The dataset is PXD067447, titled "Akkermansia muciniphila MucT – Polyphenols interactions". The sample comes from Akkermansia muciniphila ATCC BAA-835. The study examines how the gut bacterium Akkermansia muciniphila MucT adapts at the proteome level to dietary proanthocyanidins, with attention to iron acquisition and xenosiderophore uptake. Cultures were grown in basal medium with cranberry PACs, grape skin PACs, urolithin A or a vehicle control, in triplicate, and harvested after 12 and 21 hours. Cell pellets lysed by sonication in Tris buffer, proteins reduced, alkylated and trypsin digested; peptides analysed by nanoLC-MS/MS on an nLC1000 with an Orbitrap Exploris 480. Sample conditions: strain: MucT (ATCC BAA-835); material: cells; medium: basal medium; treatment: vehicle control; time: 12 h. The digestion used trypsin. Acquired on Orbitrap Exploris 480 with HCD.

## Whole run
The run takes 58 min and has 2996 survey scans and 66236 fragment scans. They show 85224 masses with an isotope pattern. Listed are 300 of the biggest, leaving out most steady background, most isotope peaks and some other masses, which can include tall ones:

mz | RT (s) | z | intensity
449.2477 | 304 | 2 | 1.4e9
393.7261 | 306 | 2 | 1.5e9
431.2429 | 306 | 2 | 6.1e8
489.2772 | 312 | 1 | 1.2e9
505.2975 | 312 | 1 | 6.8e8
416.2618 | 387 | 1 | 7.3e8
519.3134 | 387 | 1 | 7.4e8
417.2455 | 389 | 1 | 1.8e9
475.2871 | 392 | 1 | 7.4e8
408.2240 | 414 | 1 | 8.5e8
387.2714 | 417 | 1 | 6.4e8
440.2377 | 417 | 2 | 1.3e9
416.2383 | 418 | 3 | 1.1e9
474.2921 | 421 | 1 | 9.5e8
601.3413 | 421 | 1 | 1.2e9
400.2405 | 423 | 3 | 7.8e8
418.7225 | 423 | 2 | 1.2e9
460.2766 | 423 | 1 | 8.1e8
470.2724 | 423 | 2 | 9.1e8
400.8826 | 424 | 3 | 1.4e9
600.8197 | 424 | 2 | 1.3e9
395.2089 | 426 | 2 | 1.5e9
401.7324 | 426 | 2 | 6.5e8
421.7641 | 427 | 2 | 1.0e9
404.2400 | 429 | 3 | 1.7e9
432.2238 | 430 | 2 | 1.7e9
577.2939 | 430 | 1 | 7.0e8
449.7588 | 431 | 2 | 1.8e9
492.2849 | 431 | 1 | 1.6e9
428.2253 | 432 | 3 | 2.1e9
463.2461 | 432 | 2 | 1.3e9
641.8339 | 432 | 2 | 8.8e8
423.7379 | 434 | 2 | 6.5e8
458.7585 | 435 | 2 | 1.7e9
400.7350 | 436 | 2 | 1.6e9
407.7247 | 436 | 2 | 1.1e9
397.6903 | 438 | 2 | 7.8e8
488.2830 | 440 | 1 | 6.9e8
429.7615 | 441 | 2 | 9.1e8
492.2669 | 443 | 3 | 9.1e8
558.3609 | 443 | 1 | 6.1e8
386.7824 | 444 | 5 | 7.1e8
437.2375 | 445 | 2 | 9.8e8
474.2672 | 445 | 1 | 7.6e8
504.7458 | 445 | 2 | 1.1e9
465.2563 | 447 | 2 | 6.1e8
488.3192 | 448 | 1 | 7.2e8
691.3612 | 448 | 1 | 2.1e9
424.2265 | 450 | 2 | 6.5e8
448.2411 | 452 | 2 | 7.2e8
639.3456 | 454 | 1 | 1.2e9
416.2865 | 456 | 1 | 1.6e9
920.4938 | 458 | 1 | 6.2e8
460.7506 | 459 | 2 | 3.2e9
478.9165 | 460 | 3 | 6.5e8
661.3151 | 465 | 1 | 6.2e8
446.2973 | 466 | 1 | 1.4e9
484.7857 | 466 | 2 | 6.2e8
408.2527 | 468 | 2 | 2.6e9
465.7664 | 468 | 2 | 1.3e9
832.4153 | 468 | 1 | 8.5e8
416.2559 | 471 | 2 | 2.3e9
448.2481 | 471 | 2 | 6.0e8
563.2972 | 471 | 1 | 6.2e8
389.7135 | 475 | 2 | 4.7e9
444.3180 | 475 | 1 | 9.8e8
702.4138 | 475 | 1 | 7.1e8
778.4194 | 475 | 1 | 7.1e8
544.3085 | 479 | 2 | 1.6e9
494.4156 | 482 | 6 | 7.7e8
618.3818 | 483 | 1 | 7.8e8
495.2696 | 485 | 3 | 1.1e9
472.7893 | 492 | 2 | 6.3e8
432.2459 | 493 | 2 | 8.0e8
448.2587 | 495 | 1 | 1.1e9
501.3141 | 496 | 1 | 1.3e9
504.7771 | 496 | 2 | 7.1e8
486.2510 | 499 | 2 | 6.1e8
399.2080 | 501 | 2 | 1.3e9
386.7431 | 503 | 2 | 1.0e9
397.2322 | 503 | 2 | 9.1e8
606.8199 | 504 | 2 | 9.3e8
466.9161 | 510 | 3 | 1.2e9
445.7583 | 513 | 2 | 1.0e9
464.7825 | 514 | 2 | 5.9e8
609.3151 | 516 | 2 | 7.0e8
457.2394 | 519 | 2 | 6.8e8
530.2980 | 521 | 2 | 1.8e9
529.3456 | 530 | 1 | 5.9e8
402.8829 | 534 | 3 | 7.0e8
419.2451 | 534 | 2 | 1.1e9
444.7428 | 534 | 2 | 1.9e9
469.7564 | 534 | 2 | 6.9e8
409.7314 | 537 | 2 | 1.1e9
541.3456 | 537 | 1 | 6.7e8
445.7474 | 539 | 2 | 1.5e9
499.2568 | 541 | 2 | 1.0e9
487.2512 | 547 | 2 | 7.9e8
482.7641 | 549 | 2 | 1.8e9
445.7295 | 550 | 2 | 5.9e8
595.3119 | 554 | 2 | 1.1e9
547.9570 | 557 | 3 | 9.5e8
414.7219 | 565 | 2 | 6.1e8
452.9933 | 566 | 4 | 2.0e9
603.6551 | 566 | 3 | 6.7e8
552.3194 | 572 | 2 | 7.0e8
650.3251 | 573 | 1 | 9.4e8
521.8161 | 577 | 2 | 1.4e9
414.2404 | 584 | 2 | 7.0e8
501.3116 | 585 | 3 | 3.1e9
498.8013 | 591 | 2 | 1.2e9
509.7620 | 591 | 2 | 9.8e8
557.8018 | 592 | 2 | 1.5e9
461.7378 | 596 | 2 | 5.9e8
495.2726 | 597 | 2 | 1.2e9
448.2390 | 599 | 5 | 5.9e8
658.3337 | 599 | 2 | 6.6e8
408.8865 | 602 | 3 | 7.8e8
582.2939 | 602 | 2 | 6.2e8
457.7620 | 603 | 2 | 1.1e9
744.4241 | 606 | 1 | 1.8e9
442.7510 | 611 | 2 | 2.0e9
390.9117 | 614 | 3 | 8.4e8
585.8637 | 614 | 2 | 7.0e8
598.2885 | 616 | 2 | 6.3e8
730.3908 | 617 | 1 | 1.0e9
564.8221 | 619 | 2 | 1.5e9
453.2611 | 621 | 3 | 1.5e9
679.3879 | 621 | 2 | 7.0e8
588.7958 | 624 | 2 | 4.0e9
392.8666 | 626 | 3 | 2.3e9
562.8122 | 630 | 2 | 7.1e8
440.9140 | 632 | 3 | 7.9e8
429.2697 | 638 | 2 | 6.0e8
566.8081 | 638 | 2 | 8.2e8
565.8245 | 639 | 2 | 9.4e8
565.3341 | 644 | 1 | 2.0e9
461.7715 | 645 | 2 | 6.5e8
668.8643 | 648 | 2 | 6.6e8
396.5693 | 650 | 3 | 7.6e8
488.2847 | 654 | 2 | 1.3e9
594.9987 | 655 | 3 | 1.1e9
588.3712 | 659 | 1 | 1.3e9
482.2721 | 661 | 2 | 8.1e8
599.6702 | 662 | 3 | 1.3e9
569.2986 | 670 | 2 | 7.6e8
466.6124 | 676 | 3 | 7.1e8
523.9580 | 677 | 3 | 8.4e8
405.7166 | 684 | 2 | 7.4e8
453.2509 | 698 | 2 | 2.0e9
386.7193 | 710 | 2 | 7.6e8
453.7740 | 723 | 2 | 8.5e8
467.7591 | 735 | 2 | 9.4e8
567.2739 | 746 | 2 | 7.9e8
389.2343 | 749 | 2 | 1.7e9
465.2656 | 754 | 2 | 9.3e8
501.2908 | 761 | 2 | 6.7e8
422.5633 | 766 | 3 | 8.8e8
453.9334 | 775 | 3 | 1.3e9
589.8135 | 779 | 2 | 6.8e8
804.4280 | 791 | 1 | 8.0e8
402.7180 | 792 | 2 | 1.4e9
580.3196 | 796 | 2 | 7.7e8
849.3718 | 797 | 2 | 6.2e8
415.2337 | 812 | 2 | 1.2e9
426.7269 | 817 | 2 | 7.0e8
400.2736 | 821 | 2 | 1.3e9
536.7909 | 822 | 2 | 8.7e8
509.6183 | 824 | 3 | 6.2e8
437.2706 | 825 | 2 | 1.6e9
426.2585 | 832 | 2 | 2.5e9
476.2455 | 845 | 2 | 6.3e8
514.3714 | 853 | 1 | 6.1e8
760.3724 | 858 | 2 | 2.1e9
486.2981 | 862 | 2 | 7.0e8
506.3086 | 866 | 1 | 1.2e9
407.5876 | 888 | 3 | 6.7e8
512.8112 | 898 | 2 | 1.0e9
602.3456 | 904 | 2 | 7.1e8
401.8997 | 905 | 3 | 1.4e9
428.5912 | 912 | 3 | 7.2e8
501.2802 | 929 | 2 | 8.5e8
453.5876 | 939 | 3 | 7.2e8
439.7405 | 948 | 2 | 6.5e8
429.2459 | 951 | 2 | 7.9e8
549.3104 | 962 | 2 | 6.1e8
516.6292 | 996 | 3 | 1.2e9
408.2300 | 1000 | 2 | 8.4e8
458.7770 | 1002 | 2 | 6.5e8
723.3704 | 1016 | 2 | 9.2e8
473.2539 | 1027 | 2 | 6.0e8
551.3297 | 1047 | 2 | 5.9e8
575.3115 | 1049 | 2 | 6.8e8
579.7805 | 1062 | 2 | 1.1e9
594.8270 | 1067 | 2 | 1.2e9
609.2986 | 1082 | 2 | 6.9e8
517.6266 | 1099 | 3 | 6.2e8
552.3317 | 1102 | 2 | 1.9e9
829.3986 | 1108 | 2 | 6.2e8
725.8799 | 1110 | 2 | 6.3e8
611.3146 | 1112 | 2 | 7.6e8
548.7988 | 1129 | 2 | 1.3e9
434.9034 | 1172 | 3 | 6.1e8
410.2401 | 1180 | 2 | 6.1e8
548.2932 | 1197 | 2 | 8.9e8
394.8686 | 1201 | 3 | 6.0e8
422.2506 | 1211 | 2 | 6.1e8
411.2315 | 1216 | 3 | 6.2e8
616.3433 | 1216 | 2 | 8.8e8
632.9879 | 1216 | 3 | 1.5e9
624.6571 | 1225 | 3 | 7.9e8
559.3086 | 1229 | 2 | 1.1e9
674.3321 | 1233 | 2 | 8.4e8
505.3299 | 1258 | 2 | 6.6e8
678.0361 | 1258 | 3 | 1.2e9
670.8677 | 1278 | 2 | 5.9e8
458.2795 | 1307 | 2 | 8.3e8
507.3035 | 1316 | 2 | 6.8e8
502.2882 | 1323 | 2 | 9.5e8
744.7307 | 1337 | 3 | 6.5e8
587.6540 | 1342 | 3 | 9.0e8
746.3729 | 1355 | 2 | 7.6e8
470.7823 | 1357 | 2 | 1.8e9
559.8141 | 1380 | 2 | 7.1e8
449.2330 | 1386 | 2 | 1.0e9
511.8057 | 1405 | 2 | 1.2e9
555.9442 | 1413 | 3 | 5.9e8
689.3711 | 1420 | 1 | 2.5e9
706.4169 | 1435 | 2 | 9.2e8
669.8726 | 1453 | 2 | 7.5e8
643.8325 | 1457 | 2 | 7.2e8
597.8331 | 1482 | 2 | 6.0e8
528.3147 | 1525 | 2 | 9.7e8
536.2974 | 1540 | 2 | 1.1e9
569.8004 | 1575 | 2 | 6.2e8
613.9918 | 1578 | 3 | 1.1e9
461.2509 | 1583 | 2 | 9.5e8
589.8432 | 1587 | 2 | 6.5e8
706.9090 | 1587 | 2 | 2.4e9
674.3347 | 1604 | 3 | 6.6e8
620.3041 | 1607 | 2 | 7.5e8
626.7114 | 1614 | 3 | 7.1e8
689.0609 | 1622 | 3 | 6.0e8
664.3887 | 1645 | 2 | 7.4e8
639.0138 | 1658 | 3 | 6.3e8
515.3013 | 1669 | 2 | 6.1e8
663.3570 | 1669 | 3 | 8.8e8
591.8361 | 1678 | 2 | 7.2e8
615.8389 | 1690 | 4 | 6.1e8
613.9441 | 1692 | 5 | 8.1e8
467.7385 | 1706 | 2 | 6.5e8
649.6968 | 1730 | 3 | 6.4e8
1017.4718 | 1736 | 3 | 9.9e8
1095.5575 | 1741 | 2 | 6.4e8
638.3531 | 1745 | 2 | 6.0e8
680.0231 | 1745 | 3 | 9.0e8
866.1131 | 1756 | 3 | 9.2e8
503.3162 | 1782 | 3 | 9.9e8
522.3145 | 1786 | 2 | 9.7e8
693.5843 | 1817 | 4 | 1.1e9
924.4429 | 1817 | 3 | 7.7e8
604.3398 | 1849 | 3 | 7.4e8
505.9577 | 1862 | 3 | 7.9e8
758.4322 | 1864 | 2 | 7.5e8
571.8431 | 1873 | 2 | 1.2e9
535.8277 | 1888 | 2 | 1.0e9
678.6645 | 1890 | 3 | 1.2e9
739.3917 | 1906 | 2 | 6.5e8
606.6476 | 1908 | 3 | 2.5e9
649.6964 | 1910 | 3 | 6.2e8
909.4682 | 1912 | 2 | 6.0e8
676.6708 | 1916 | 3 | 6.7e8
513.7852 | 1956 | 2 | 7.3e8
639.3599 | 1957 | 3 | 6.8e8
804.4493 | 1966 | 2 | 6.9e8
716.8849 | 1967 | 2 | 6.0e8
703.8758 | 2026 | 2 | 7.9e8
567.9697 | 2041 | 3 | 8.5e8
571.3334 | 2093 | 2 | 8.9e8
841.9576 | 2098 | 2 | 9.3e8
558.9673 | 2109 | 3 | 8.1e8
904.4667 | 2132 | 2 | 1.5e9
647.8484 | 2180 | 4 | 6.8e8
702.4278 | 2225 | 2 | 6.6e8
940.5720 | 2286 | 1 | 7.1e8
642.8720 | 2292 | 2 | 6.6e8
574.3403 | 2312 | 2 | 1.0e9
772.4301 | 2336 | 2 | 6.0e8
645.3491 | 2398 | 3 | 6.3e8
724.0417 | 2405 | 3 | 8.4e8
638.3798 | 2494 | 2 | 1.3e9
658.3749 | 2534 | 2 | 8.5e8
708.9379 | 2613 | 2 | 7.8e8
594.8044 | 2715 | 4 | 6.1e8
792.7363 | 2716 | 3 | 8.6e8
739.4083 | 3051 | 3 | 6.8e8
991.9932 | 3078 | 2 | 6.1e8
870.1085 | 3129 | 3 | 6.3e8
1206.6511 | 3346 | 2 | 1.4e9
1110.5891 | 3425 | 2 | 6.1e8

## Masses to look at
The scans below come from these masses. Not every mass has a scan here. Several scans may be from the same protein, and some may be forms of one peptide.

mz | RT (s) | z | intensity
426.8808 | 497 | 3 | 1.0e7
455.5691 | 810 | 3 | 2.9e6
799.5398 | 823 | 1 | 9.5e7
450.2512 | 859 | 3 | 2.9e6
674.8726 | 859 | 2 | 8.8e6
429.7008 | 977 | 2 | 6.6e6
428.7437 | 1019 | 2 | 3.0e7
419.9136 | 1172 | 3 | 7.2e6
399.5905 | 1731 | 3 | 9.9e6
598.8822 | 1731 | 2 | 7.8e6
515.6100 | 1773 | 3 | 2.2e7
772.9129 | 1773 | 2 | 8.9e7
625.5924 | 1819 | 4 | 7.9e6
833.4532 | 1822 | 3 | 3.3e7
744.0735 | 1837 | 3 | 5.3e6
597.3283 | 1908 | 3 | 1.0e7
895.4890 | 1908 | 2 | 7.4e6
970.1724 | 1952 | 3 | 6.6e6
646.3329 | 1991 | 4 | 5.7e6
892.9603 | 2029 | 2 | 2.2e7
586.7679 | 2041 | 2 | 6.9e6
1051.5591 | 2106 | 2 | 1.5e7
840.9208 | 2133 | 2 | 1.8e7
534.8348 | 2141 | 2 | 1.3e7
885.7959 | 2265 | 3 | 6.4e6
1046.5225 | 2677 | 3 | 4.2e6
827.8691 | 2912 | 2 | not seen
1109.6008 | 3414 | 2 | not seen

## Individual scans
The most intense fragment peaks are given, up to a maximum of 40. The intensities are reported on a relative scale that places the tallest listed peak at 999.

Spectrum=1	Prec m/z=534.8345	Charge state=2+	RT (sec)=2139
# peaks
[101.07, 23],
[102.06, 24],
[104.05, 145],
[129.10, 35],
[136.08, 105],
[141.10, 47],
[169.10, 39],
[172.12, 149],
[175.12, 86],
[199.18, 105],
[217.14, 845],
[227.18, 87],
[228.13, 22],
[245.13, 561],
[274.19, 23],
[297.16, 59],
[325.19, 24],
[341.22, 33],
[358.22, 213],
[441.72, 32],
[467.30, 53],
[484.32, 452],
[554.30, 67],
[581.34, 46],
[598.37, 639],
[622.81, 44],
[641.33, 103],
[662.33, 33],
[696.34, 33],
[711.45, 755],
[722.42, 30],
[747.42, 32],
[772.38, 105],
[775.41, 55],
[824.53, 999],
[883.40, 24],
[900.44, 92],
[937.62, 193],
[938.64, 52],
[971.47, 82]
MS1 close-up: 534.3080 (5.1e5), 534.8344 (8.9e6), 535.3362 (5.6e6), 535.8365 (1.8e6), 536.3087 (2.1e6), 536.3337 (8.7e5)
Proposed peptide: MLLLNPIVR [secure, 99%]
Fragment annotation:
824.53 → y7
217.14 → a2
711.45 → y6
598.37 → y5
245.13 → b2
484.32 → y4
358.22 → b3
937.62 → y8
104.05 → imm M
199.18 → internal LL-CO
227.18 → internal LL
175.12 → y1
467.30 → y4-NH3
581.34 → y5-NH3
341.22 → internal LLN
325.19 → internal LNP
274.19 → y2
228.13 → internal LN

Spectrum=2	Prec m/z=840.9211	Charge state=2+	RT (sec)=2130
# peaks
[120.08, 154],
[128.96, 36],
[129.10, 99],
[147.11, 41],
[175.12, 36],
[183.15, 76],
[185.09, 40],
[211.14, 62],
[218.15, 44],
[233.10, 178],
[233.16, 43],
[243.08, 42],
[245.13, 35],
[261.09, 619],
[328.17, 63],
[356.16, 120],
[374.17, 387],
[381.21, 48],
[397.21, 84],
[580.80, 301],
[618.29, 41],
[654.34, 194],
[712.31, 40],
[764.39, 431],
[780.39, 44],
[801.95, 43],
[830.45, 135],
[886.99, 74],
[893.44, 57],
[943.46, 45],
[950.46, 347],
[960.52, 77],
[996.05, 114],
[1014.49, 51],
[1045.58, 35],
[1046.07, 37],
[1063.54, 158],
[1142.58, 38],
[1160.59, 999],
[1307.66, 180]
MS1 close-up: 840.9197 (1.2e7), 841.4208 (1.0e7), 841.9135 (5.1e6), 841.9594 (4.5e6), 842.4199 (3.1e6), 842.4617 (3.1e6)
Proposed peptide: EMIFPLGEPNTAYAK [secure, 99%]
Fragment annotation:
1160.59 → y11
261.09 → b2
764.39 → y7
374.17 → b3
950.46 → y9
580.80 → y11++
654.34 → y12++
1307.66 → y12
233.10 → a2
1063.54 → y10
120.08 → imm F
356.16 → b3-H2O
129.10 → y1-H2O
397.21 → internal PLGE
183.15 → internal PL-CO
211.14 → internal PL
893.44 → y8
1014.49 → b9
381.21 → y3
218.15 → y2
243.08 → b2-H2O
147.11 → y1
618.29 → b5
1142.58 → y11-H2O
245.13 → internal MI

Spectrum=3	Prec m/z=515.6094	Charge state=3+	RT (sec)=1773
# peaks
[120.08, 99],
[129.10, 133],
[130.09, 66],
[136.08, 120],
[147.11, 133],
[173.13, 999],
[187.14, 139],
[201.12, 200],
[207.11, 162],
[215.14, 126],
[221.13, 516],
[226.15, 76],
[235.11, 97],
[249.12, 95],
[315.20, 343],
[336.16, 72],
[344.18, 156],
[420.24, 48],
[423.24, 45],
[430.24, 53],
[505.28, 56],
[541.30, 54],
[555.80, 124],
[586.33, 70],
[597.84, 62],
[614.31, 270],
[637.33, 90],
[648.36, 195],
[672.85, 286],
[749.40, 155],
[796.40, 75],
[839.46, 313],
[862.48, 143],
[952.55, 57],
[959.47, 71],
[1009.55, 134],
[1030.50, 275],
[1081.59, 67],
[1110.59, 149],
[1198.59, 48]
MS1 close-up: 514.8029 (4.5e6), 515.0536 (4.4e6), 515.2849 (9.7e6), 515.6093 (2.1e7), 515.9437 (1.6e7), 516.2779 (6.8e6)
Proposed peptide: SIAYTFLYRDPAK [secure, 99%]
Fragment annotation:
173.13 → a2
315.20 → y3
672.85 → y11++
201.12 → b2
207.11 → internal AY-CO
749.40 → y6
1110.59 → y9
862.48 → y7
1009.55 → y8
129.10 → y1-H2O
147.11 → y1
555.80 → y9++
136.08 → imm Y
120.08 → imm F
235.11 → internal AY
637.33 → y10++
336.16 → internal AYT
586.33 → y5
130.09 → y1-NH3
505.28 → y8++
Looks chimeric with: TFTLELPKPPSGEK, charge 3, m/z 515.28; its peaks: b2 249.12, y6 614.31, y8 839.46, y9 952.55, y10 1081.59

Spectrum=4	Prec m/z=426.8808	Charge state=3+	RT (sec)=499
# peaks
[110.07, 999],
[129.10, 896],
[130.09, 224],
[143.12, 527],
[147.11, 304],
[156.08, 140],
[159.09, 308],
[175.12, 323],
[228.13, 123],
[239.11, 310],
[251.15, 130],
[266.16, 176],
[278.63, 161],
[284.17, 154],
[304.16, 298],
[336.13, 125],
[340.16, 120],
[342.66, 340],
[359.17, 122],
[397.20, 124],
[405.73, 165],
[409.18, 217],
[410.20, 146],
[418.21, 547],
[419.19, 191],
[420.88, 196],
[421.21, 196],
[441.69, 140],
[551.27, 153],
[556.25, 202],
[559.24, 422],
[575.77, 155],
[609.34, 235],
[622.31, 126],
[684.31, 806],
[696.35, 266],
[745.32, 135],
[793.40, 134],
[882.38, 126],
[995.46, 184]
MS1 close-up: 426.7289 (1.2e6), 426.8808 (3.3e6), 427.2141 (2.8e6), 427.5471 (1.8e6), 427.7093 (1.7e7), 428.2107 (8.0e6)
Proposed peptide: C(+71.04)RNNWHIHK [favoured, 70%]
Fragment annotation:
110.07 → imm H
129.10 → y1-H2O
559.24 → b4
159.09 → imm W
147.11 → y1
130.09 → y1-NH3
421.21 → precursor-NH3+++
420.88 → precursor-H2O+++
995.46 → b7
266.16 → y2-H2O
284.17 → y2
441.69 → b6++
745.32 → b5
882.38 → b6

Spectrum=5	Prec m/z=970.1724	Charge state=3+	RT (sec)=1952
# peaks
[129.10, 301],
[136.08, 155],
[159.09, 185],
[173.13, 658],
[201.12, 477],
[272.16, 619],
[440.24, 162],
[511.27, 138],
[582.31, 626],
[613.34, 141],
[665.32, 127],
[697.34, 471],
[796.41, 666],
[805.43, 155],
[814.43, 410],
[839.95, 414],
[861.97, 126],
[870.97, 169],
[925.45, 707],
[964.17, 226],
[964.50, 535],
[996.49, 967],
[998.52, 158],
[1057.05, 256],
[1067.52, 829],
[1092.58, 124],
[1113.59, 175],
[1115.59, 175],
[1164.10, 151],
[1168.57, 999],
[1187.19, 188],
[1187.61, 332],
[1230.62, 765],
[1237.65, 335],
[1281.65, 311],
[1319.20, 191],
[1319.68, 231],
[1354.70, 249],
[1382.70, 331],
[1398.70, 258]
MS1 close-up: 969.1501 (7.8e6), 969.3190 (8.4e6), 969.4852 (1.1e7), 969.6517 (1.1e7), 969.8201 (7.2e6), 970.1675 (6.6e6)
Against scan 3, this peptide measures about 1363.69 Da heavier. Shared peaks include that scan's b2. Shifted by that mass, divided by the ion's charge: that scan's y9++ to 1237.65 (y22++ here), y11++ to 1354.70 (y24++ here).
Proposed peptide: SIAYTFLYRDPAKTLTAAEVDAAHQR [secure, 99%]
Fragment annotation:
1168.57 → y11
996.49 → y9
1067.52 → y10
1230.62 → b10
925.45 → y8
796.41 → y7
173.13 → a2
582.31 → y5
272.16 → b3
964.50 → precursor-NH3+++
201.12 → b2
697.34 → y6
839.95 → y16++
814.43 → b14++
1237.65 → y22++
1382.70 → y13
1281.65 → y12
1398.70 → b12
1057.05 → b19++
1354.70 → y24++
964.17 → precursor-H2O+++
1115.59 → b9
1113.59 → y20++
870.97 → b15++
440.24 → y3
805.43 → b14-H2O++
136.08 → imm Y
1164.10 → b21++
511.27 → y4
665.32 → b6-H2O
861.97 → b15-H2O++

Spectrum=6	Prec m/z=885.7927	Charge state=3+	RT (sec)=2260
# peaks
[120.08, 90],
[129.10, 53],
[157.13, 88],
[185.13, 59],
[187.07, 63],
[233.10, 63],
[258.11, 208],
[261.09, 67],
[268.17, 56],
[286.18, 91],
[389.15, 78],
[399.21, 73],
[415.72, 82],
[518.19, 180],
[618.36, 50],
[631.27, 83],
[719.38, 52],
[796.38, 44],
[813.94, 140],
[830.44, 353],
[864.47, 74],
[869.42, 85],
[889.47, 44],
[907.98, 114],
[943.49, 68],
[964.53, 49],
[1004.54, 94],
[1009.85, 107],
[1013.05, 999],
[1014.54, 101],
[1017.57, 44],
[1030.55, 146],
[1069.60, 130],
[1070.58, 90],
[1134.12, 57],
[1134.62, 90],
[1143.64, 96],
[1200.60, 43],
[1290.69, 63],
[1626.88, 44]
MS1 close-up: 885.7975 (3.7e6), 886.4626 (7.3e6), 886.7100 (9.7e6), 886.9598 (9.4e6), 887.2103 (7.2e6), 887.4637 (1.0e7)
Proposed peptide: DAAMELPLSTPNADIVKAVESAREK [secure, 99%]
Fragment annotation:
1013.05 → y19++
258.11 → b3
518.19 → b5
813.94 → y15++
1069.60 → y20++
907.98 → y17++
1004.54 → y19-NH3++
1134.62 → y21++ M+1
631.27 → b6
389.15 → b4
864.47 → y16++
261.09 → internal ME
187.07 → b2
233.10 → internal ME-CO
1134.12 → y21++
129.10 → y1-H2O
964.53 → y18++
889.47 → y8
1626.88 → y15
1017.57 → y9
Looks chimeric with: ALTMVPAGKIHDKEEANWNFFLSLPDVDRTK, charge 4, m/z 886.46; its peaks: b2 185.13, b3 286.18, y5 618.36, y7 830.44, y9 1030.55, y10 1143.64

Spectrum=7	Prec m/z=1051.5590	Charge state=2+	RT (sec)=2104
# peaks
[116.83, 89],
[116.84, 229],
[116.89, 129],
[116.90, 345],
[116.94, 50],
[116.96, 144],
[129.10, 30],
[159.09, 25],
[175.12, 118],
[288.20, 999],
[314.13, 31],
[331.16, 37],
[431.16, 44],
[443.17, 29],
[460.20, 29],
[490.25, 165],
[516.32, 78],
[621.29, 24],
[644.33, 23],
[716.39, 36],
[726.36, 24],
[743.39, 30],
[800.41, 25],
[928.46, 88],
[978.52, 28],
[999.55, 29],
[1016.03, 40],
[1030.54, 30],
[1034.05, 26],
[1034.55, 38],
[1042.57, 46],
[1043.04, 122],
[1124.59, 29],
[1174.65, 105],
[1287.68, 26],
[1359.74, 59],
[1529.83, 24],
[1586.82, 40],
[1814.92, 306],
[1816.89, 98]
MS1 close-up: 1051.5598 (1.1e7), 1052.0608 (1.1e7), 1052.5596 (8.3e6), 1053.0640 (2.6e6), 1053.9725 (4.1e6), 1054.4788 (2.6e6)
Proposed peptide: C(+71.04)RELGLGQPVYVAELDLR [favoured, 75%]
Fragment annotation:
288.20 → y2
1814.92 → b16
1043.04 → precursor-NH3++
175.12 → y1
1174.65 → y10
928.46 → b8
516.32 → y4
1359.74 → y12
1586.82 → b14
331.16 → b2
716.39 → y6
314.13 → b2-NH3
743.39 → b6
1124.59 → b10
460.20 → b3
443.17 → b3-NH3
978.52 → y8
800.41 → b7
1529.83 → y14
726.36 → b6-NH3
644.33 → b11++

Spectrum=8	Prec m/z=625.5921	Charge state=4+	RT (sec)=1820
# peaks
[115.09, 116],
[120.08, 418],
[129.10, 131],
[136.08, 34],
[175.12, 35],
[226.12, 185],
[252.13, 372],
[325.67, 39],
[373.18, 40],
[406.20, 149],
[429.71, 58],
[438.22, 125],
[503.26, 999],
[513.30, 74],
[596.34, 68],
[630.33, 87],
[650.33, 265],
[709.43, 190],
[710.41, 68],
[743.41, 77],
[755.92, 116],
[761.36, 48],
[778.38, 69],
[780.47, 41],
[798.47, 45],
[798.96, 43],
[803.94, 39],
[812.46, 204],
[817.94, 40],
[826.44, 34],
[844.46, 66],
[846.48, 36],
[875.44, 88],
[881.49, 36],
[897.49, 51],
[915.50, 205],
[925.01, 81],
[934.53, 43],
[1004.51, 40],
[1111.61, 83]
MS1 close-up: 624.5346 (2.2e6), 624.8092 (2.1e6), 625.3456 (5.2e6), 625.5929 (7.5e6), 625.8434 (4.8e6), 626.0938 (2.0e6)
Proposed peptide: KMQEILTAPVKAAELPQFPGSSR selected as M+1 [secure, 99%]
Fragment annotation:
503.26 → y5
120.08 → imm F
252.13 → y5++
650.33 → y6
915.50 → b8
812.46 → b15++
226.12 → internal PQ
406.20 → y4
438.22 → y8++
755.92 → b14++
875.44 → y8
630.33 → b5
1111.61 → b10
925.01 → b17++
743.41 → b6
778.38 → y7
596.34 → internal PVKAAE
844.46 → b7
429.71 → y8-NH3++
897.49 → b8-H2O
761.36 → y7-NH3
803.94 → b15-NH3++
325.67 → y6++
175.12 → y1
826.44 → b7-H2O

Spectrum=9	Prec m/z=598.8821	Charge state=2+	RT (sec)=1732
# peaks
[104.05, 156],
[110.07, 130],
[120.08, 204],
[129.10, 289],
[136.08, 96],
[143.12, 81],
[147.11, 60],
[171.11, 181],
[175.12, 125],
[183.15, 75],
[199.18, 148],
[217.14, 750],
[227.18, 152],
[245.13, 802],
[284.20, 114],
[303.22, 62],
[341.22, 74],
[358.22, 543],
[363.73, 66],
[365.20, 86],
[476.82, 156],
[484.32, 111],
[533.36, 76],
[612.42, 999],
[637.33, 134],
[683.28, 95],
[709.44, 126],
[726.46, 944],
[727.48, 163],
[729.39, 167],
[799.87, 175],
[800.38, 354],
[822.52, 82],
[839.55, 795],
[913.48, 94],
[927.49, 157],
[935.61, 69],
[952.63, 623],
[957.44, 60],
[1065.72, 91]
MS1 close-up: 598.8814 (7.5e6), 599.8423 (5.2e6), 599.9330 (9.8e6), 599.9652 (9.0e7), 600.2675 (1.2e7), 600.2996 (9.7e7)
Compared with scan 1, the neutral mass is about 128.10 Da heavier. Recurring here: scan 1's b2 and b3. Shifted by that mass: scan 1's y1 to 303.22 (y2 here), y4 to 612.42 (y5 here), y5 to 726.46 (y6 here), y6 to 839.55 (y7 here), y7 to 952.63 (y8 here).
Proposed peptide: MLLLNPIVRK [secure, 99%]
Fragment annotation:
612.42 → y5
726.46 → y6
245.13 → b2
839.55 → y7
217.14 → a2
952.63 → y8
358.22 → b3
129.10 → y1-H2O
104.05 → imm M
476.82 → y8++
227.18 → internal LL
199.18 → internal LL-CO
709.44 → y6-NH3
1065.72 → y9
822.52 → y7-NH3
533.36 → y9++
341.22 → internal LLN
935.61 → y8-NH3
363.73 → y6++
303.22 → y2
147.11 → y1

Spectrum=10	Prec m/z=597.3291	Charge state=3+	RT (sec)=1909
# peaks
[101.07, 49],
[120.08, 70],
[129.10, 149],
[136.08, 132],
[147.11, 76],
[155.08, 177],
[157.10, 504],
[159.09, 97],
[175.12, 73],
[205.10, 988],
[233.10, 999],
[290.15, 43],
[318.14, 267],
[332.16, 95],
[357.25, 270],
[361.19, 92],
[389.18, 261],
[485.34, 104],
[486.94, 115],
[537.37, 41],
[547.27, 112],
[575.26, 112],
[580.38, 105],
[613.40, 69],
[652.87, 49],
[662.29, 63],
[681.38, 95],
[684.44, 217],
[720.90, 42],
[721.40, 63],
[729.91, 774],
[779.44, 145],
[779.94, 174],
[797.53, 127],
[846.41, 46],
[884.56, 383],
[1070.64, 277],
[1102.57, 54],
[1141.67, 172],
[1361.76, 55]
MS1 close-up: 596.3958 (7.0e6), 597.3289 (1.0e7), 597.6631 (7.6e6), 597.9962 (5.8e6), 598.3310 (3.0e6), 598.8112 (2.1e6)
Proposed peptide: TMVPGYAWSLAQKPLK [secure, 99%]
Fragment annotation:
233.10 → b2
205.10 → a2
729.91 → y13++
884.56 → y8
1070.64 → y9
357.25 → y3
318.14 → internal PGY
389.18 → internal PGYA
684.44 → y6
155.08 → internal PG
779.94 → y14++ M+1
1141.67 → y10
129.10 → y1-H2O
779.44 → y14++
136.08 → imm Y
797.53 → y7
486.94 → y13+++
575.26 → internal PGYAW
485.34 → y4
159.09 → imm W
332.16 → b3
681.38 → y12++
147.11 → y1
613.40 → y5
721.40 → y13-H2O++ M+1
662.29 → internal PGYAWS
1361.76 → y12
101.07 → imm Q
652.87 → y11++
720.90 → y13-H2O++

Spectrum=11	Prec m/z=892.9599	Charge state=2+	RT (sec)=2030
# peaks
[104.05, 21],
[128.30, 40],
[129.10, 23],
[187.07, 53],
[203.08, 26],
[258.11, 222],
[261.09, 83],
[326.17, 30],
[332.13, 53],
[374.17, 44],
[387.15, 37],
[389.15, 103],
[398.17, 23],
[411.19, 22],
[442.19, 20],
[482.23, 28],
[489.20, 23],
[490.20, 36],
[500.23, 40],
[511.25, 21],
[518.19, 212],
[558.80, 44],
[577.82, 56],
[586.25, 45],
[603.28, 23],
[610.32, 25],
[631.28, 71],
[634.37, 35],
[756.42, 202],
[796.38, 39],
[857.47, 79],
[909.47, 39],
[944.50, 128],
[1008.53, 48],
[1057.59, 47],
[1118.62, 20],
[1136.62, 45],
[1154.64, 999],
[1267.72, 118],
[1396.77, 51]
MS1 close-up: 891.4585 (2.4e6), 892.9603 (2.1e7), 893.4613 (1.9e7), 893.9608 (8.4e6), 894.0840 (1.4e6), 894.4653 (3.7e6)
Against scan 6, this peptide measures about 870.45 Da lighter. Shared peaks include that scan's b2, b3, b4, b5 and b6. Moved by the same mass, divided by the ion's charge: that scan's y15 to 756.42 (y7 here), y19++ to 577.82 (y11++ here), y20++ to 634.37 (y12++ here).
Proposed peptide: DAAMELPLSTPNADIVK [secure, 99%]
Fragment annotation:
1154.64 → y11
258.11 → b3
518.19 → b5
756.42 → y7
944.50 → y9
1267.72 → y12
389.15 → b4
261.09 → internal ME
857.47 → y8
631.28 → b6
577.82 → y11++
332.13 → internal AME
187.07 → b2
1396.77 → y13
1057.59 → y10
1136.62 → y11-H2O
374.17 → internal MEL
490.20 → a5
634.37 → y12++
203.08 → internal AM
610.32 → internal PLSTPN
129.10 → y1-H2O
603.28 → a6
398.17 → internal PNAD
104.05 → imm M
511.25 → internal PNADI

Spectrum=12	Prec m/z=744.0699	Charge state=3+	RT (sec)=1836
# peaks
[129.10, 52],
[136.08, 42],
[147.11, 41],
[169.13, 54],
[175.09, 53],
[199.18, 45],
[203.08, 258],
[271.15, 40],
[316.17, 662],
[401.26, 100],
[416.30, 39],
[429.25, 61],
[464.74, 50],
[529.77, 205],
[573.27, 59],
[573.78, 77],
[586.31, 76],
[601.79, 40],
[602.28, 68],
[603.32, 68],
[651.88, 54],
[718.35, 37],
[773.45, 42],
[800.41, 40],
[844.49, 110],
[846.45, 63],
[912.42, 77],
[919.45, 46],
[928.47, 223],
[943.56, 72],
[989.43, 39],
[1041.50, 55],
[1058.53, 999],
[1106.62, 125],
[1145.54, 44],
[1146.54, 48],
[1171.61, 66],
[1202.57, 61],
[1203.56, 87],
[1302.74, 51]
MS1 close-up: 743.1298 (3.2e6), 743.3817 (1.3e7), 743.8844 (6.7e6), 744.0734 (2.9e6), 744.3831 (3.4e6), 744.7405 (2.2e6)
Proposed peptide: C(+71.04)RELGLGQPVYVAELDLRK [favoured, 70%]
Fragment annotation:
928.47 → b8
1106.62 → y9
844.49 → y7
943.56 → y8
651.88 → y11++
129.10 → y1-H2O
1302.74 → y11
464.74 → b8++
136.08 → imm Y
773.45 → y6
147.11 → y1
800.41 → b7
416.30 → y3

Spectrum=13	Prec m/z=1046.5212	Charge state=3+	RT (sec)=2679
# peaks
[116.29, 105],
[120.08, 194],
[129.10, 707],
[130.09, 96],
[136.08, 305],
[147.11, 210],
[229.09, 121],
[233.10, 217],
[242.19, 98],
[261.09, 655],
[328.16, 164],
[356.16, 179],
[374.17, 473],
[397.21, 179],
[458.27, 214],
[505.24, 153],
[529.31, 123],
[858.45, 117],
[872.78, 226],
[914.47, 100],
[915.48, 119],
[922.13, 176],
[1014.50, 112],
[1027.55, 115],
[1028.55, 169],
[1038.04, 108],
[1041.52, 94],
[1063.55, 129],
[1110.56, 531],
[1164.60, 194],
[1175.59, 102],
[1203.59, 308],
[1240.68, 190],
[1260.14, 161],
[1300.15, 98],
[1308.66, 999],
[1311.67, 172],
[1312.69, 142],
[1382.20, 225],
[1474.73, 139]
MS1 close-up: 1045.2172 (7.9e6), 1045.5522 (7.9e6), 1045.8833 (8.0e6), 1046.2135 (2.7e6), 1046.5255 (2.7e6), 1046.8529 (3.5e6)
Proposed peptide: EMIFPLGEPNTAYAKYFTGNSYLAPVSR selected as M+1 [probable, 90%]
Fragment annotation:
1308.66 → y24++
261.09 → b2
1110.56 → y20++
374.17 → b3
1203.59 → y22++
136.08 → imm Y
1382.20 → y25++
233.10 → a2
458.27 → y4
120.08 → imm F
1164.60 → y11
397.21 → internal PLGE
356.16 → b3-H2O
1311.67 → y12
1260.14 → y23++
1474.73 → y13
1063.55 → y10
529.31 → y5
1014.50 → b9
1300.15 → y24-NH3++

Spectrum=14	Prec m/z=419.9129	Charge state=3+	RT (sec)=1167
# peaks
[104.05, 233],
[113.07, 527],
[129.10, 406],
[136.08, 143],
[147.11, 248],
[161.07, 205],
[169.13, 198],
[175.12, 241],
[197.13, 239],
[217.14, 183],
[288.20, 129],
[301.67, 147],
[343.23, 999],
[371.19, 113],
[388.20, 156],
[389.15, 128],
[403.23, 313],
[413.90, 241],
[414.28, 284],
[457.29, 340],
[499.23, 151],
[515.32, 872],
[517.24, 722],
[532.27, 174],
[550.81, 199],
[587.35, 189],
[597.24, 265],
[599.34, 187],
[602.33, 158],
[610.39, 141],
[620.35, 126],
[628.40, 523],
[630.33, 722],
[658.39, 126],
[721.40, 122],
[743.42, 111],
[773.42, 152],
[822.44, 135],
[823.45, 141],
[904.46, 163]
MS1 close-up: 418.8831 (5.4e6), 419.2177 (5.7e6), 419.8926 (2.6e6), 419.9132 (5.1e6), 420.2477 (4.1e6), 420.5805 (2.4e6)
Proposed peptide: KMQEILTAPVK [secure, 99%]
Fragment annotation:
343.23 → y3
515.32 → y5
630.33 → b5
517.24 → b4
628.40 → y6
129.10 → y1-H2O
147.11 → y1
197.13 → internal PV
104.05 → imm M
169.13 → internal PV-CO
602.33 → a5
388.20 → b3
499.23 → b4-H2O
610.39 → y6-H2O
389.15 → internal MQE
743.42 → b6
Looks chimeric with: GMMLTTYPGRK, charge 3, m/z 418.88; its peaks: y4 457.29, y5 620.35, y6 721.40, y7 822.44

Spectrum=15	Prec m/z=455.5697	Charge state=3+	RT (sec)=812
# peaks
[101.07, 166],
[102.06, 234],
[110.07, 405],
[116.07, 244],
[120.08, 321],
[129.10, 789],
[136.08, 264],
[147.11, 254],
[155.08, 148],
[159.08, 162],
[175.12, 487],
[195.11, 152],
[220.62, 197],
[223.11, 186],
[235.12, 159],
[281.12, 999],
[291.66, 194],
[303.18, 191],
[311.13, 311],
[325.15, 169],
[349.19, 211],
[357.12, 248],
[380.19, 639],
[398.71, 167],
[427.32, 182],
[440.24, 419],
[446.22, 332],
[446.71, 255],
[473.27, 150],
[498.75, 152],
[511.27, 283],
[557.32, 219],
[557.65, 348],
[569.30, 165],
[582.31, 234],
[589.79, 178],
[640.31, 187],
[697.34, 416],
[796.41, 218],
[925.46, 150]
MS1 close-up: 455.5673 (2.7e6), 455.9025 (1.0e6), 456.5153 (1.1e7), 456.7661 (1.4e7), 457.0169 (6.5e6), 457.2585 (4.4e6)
Relative to scan 5, the neutral mass is about 1543.81 Da lighter. Shared peaks include that scan's y3, y4, y5, y6 and y7.
Proposed peptide: TLT(-18.01)AAEVDAAHQR [uncertain, 55%] / T(-18.01)LTAAEVDAAHQR [outside chance, 30%]
Positional isomers that this scan does not fully resolve.
Fragment annotation for the leading candidate:
175.12 → y1
440.24 → y3
697.34 → y6
110.07 → imm H
511.27 → y4
102.06 → imm E
582.31 → y5
796.41 → y7
220.62 → y3++
291.66 → y5++
303.18 → y2
398.71 → y7++
101.07 → imm Q
569.30 → b6
498.75 → y9++
925.46 → b10

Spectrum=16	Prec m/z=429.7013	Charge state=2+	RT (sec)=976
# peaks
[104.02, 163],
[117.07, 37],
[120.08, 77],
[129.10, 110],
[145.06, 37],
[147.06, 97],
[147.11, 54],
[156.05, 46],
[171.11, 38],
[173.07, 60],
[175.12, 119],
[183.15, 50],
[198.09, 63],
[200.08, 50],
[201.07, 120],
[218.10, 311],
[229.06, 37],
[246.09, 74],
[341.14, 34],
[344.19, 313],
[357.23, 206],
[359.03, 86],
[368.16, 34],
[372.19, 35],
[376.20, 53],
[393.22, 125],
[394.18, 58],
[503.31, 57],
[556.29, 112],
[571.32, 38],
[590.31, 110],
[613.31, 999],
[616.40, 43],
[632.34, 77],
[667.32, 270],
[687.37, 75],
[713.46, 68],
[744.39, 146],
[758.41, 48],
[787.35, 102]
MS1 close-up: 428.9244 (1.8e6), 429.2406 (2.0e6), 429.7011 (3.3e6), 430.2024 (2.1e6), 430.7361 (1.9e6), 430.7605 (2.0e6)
Proposed peptide: AC(+71.04)GYFAR [probable, 90%]
Fragment annotation:
613.31 → y5
218.10 → a2
393.22 → y3
175.12 → y1
556.29 → y4
787.35 → y6
120.08 → imm F
246.09 → b2
394.18 → y6++
376.20 → y3-NH3
368.16 → internal GYF

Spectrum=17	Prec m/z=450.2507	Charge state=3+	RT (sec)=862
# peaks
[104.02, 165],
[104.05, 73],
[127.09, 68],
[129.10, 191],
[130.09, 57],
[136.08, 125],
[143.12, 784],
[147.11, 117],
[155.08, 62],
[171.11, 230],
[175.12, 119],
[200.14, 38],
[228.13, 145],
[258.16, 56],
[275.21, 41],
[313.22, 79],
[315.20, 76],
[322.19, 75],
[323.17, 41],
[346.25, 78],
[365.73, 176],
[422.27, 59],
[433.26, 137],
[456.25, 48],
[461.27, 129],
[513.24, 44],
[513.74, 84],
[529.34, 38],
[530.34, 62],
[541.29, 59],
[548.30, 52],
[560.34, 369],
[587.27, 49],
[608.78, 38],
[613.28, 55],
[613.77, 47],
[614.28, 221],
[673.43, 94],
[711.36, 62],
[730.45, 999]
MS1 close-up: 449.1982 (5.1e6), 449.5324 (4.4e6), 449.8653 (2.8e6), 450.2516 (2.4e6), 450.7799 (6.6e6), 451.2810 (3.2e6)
Proposed peptide: GPIYEVHHGIVK [probable, 90%]
Fragment annotation:
129.10 → y1-H2O
136.08 → imm Y
147.11 → y1
127.09 → a2
155.08 → b2
541.29 → y9++
130.09 → y1-NH3

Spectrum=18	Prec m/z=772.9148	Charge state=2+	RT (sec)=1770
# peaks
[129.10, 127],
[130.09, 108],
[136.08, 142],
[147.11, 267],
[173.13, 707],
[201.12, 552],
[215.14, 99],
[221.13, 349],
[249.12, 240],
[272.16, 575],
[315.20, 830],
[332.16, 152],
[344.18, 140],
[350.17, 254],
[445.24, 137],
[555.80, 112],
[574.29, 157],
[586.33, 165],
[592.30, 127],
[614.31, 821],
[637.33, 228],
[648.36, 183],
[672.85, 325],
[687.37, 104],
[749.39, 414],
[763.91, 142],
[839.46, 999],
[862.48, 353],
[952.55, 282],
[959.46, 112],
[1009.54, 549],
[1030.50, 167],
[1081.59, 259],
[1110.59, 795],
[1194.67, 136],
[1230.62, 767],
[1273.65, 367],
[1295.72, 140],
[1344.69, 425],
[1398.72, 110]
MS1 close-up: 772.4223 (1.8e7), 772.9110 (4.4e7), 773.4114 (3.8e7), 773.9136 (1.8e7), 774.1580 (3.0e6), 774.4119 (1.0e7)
Same neutral mass as scan 3, at another charge and at about the same time. Recurring here: that scan's y5, y6, y7, y8, y9, y9++, y10++ and y11++.
Proposed peptide: SIAYTFLYRDPAK [probable, 90%]
Fragment annotation:
315.20 → y3
1110.59 → y9
1230.62 → b10
173.13 → a2
272.16 → b3
201.12 → b2
1009.54 → y8
1344.69 → y11
749.39 → y6
1273.65 → y10
862.48 → y7
672.85 → y11++
147.11 → y1
637.33 → y10++
586.33 → y5
136.08 → imm Y
763.91 → precursor-H2O++
129.10 → y1-H2O
555.80 → y9++
1398.72 → b12
130.09 → y1-NH3
Looks chimeric with: TFTLELPKPPSGEK, charge 2, m/z 772.42; its peaks: b2 249.12, b3 350.17, b5 592.30, y6 614.31, y8 839.46, y9 952.55, y10 1081.59, y11 1194.67, y12 1295.72

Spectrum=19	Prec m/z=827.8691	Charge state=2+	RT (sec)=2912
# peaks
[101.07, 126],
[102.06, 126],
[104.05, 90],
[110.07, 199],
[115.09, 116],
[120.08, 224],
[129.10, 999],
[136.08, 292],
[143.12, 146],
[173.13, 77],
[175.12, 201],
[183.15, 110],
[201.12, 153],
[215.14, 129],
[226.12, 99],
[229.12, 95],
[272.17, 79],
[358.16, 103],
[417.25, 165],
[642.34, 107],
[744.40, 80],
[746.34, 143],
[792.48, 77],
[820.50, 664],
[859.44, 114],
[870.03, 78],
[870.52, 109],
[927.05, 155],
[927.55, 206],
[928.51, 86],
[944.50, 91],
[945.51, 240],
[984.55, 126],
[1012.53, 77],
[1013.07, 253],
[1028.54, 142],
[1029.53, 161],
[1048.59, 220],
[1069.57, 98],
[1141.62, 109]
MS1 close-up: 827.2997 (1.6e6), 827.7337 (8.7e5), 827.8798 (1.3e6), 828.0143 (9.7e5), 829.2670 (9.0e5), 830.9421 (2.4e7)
Proposed peptide: no reliable match

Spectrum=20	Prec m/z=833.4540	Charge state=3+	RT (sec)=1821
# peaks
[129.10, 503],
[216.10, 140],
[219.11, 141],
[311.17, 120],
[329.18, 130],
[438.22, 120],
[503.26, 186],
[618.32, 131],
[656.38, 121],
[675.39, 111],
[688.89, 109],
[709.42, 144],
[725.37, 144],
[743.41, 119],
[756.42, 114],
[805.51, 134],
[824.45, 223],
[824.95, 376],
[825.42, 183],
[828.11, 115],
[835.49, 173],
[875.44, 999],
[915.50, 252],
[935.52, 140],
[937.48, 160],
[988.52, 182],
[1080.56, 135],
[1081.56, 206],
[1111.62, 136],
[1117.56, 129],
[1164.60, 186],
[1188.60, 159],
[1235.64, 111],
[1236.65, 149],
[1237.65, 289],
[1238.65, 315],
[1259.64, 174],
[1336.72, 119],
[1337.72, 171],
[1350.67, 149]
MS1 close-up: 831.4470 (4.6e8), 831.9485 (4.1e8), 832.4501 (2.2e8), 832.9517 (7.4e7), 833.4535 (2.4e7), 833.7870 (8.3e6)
Proposed peptide: KMQEILTAPVKAAELPQFPGSSR [probable, 90%]
Fragment annotation:
875.44 → y8
915.50 → b8
503.26 → y5
988.52 → y9
1259.64 → y12
1188.60 → y11
1111.62 → b10
1117.56 → y10
438.22 → y8++
743.41 → b6

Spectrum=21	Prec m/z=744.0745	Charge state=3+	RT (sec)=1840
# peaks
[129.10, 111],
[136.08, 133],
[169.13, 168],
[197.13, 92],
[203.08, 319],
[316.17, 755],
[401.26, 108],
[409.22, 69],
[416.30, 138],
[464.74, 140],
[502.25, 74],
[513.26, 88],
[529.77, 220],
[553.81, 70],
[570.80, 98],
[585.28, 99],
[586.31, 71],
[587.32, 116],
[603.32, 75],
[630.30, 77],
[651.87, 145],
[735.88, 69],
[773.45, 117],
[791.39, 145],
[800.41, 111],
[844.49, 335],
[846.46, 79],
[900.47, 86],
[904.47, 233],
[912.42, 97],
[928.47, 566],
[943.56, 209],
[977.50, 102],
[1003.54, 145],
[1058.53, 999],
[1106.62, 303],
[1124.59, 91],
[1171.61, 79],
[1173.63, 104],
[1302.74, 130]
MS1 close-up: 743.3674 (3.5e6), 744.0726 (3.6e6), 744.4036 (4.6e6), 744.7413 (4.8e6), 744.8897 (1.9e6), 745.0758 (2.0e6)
Proposed peptide: C(+71.04)RELGLGQPVYVAELDLRK [uncertain, 60%]
Fragment annotation:
928.47 → b8
844.49 → y7
1106.62 → y9
943.56 → y8
651.87 → y11++
464.74 → b8++
416.30 → y3
136.08 → imm Y
1302.74 → y11
773.45 → y6
129.10 → y1-H2O
800.41 → b7
1124.59 → b10
513.26 → b9++
900.47 → a8
630.30 → b5
553.81 → y9++

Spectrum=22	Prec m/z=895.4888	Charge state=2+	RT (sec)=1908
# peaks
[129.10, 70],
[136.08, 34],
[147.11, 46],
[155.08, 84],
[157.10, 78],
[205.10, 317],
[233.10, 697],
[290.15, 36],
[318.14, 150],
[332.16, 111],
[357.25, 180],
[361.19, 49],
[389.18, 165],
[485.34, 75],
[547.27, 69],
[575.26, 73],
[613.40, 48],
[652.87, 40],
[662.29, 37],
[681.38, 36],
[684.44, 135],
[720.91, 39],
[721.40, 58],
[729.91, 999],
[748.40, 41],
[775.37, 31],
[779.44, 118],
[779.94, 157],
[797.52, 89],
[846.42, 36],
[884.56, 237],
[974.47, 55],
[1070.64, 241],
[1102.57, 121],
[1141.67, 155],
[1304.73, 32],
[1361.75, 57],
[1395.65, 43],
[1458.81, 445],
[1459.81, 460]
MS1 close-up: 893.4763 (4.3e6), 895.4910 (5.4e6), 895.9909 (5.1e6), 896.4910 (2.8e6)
Same neutral mass as scan 10, in a different charge state and at about the same time. The peaks in common include scan 10's y8, y9, y10, y11++, y12, y12++, y13++ and y14++.
Proposed peptide: TMVPGYAWSLAQKPLK [secure, 99%]
Fragment annotation:
729.91 → y13++
233.10 → b2
1459.81 → y13 M+1
1458.81 → y13
205.10 → a2
1070.64 → y9
884.56 → y8
357.25 → y3
389.18 → internal PGYA
779.94 → y14++ M+1
1141.67 → y10
318.14 → internal PGY
684.44 → y6
779.44 → y14++
332.16 → b3
797.52 → y7
155.08 → internal PG
485.34 → y4
575.26 → internal PGYAW
129.10 → y1-H2O
721.40 → y13-H2O++ M+1
1361.75 → y12
613.40 → y5
147.11 → y1
652.87 → y11++
720.91 → y13-H2O++
662.29 → internal PGYAWS
681.38 → y12++
136.08 → imm Y
1304.73 → y11

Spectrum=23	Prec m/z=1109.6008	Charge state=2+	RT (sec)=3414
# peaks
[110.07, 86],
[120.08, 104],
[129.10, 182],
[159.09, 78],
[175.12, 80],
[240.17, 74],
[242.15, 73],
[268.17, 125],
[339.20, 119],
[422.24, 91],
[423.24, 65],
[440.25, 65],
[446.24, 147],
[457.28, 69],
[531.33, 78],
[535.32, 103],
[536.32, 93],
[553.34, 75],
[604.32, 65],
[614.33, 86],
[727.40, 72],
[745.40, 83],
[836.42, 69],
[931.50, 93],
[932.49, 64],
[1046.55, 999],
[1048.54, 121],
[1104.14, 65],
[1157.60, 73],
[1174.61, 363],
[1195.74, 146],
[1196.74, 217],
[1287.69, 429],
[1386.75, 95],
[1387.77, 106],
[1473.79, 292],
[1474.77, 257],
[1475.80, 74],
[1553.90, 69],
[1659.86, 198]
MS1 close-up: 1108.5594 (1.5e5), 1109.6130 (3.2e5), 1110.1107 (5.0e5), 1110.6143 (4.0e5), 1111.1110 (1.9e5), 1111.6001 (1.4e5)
Proposed peptide: LAGFGLWSVLQPICMSLNIR [secure, 98%]
Fragment annotation:
1046.55 → y9
1287.69 → y11
1174.61 → y10
1473.79 → y13
1659.86 → y14
446.24 → b5
339.20 → internal LQP
1387.77 → y12 M+1
120.08 → imm F
1386.75 → y12
931.50 → b9
745.40 → b7
175.12 → y1
159.09 → imm W
242.15 → b3
836.42 → y7

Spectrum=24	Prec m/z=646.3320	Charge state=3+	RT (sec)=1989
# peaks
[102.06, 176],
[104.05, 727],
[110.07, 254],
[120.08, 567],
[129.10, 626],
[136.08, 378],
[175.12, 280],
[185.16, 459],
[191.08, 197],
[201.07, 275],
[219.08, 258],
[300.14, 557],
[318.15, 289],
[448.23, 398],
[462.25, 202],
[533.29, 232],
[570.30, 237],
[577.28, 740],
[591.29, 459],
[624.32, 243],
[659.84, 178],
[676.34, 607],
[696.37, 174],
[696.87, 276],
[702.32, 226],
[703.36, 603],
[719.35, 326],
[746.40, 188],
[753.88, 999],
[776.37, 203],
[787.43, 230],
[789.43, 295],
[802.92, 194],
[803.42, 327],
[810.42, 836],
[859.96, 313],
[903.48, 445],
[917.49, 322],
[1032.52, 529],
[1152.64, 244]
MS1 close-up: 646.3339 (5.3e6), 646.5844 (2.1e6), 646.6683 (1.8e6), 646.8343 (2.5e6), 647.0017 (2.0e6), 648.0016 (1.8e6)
Proposed peptide: MSVLTSASKDGALVEAVCR [secure, 99%]
Fragment annotation:
753.88 → y15++
810.42 → y16++
577.28 → y5
104.05 → imm M
676.34 → y6
703.36 → y14++
300.14 → b3-H2O
1032.52 → y10
903.48 → y18++
448.23 → y4
917.49 → y9
859.96 → y17++
789.43 → y7
318.15 → b3
175.12 → y1
201.07 → b2-H2O
219.08 → b2
624.32 → y12++
191.08 → a2
659.84 → y13++
102.06 → imm E

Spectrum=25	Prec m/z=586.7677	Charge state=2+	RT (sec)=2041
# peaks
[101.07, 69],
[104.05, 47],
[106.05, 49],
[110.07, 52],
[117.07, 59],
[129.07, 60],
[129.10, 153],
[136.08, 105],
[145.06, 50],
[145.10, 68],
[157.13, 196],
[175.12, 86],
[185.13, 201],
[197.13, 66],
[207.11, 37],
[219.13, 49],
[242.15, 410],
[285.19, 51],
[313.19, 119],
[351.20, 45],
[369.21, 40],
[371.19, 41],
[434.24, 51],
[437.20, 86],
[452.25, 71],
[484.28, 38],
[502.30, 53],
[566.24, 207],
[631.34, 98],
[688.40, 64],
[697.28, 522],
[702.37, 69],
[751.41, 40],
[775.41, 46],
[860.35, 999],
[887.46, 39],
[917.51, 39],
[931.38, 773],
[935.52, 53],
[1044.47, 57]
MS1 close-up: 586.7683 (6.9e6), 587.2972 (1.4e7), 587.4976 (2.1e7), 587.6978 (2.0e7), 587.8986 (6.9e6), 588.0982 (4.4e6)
Proposed peptide: GALAYMEMMR [secure, 99%]
Fragment annotation:
860.35 → y6
931.38 → y7
697.28 → y5
242.15 → b3
566.24 → y4
185.13 → internal AL
157.13 → internal AL-CO
313.19 → b4
136.08 → imm Y
175.12 → y1
437.20 → y3
101.07 → a2
129.07 → b2
1044.47 → y8
285.19 → a4
104.05 → imm M

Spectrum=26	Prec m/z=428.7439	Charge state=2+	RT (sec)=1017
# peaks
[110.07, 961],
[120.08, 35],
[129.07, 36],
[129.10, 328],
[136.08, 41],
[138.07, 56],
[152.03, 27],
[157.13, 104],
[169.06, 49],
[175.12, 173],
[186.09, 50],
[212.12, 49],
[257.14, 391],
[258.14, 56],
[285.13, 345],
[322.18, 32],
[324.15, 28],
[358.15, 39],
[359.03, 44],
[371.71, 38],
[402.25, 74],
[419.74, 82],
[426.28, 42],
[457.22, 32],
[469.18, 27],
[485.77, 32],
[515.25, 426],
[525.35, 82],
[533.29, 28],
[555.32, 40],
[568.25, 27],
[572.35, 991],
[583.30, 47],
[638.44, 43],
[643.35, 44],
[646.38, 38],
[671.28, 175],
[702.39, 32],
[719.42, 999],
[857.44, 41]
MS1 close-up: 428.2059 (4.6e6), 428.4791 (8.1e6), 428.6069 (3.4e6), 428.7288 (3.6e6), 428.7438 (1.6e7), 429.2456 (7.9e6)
Proposed peptide: HFGLGAVR [secure, 99%]
Fragment annotation:
719.42 → y7
572.35 → y6
110.07 → imm H
257.14 → a2
285.13 → b2
175.12 → y1
419.74 → precursor-H2O++
402.25 → y4
583.30 → b6
555.32 → y6-NH3
129.07 → internal GA
120.08 → imm F
702.39 → y7-NH3
324.15 → b3-H2O
Looks chimeric with: ARVVVLLEEKK, charge 3, m/z 428.61; its peaks: b4 426.28, b5 525.35, y4 533.29, b6 638.44, y5 646.38

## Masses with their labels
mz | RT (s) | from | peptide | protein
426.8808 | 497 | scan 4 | C(+71.04)RNNWHIHK (uncertain) | Carboxymuconolactone decarboxylase (B2UN13), if the peptide is right
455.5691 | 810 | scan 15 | TLT(-18.01)AAEVDAAHQR (site uncertain) | pheT
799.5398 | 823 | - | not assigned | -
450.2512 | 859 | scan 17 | GPIYEVHHGIVK | DUF374 domain-containing protein (B2UM16)
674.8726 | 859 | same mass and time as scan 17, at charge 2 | GPIYEVHHGIVK | DUF374 domain-containing protein (B2UM16)
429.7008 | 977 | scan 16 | AC(+71.04)GYFAR | pheT
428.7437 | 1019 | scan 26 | HFGLGAVR | DUF374 domain-containing protein (B2UM16)
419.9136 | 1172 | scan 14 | KMQEILTAPVK | pheT
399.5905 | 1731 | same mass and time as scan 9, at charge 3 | MLLLNPIVRK | DUF374 domain-containing protein (B2UM16)
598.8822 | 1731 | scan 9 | MLLLNPIVRK | DUF374 domain-containing protein (B2UM16)
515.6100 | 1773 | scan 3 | SIAYTFLYRDPAK | pheT
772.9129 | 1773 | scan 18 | SIAYTFLYRDPAK | pheT
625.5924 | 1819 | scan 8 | KMQEILTAPVKAAELPQFPGSSR selected as M+1 | pheT
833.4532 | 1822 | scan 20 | KMQEILTAPVKAAELPQFPGSSR | pheT
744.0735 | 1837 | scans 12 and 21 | C(+71.04)RELGLGQPVYVAELDLRK (uncertain) | pheT, if the peptide is right
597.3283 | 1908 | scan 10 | TMVPGYAWSLAQKPLK | DUF374 domain-containing protein (B2UM16)
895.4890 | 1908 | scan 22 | TMVPGYAWSLAQKPLK | DUF374 domain-containing protein (B2UM16)
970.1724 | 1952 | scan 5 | SIAYTFLYRDPAKTLTAAEVDAAHQR | pheT
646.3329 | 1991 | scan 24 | MSVLTSASKDGALVEAVCR | DUF374 domain-containing protein (B2UM16)
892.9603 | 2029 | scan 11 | DAAMELPLSTPNADIVK | pheT
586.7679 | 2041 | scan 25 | GALAYMEMMR | DUF374 domain-containing protein (B2UM16)
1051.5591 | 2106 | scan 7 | C(+71.04)RELGLGQPVYVAELDLR (uncertain) | pheT, if the peptide is right
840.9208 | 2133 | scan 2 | EMIFPLGEPNTAYAK | Carboxymuconolactone decarboxylase (B2UN13)
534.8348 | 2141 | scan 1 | MLLLNPIVR | DUF374 domain-containing protein (B2UM16)
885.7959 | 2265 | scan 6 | DAAMELPLSTPNADIVKAVESAREK | pheT
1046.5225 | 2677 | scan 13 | EMIFPLGEPNTAYAKYFTGNSYLAPVSR selected as M+1 | Carboxymuconolactone decarboxylase (B2UN13)
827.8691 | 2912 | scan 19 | not assigned | -
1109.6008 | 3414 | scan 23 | LAGFGLWSVLQPICMSLNIR | DUF374 domain-containing protein (B2UM16)

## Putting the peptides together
- Scans 1, 9, 10, 17, 22, 23, 24, 25 and 26: 8 peptides of DUF374 domain-containing protein (Amuc_1640, B2UM16). These scans cover residues 1-10, 22-41, 64-106, 113-122 and 140-151 of its 242 residues.
- Scans 2 and 13: 2 peptides of Carboxymuconolactone decarboxylase (Amuc_1806, B2UN13). These scans cover residues 124-151 of its 255 residues. Scan 4 may belong here too.
- Scans 3, 5, 6, 8, 11, 14, 15, 16, 18 and 20: 8 peptides of Phenylalanine--tRNA ligase beta subunit (pheT, B2UP38). These scans cover residues 697-703, 727-774 and 799-824 of its 839 residues. Scans 7, 12 and 21 may belong here too.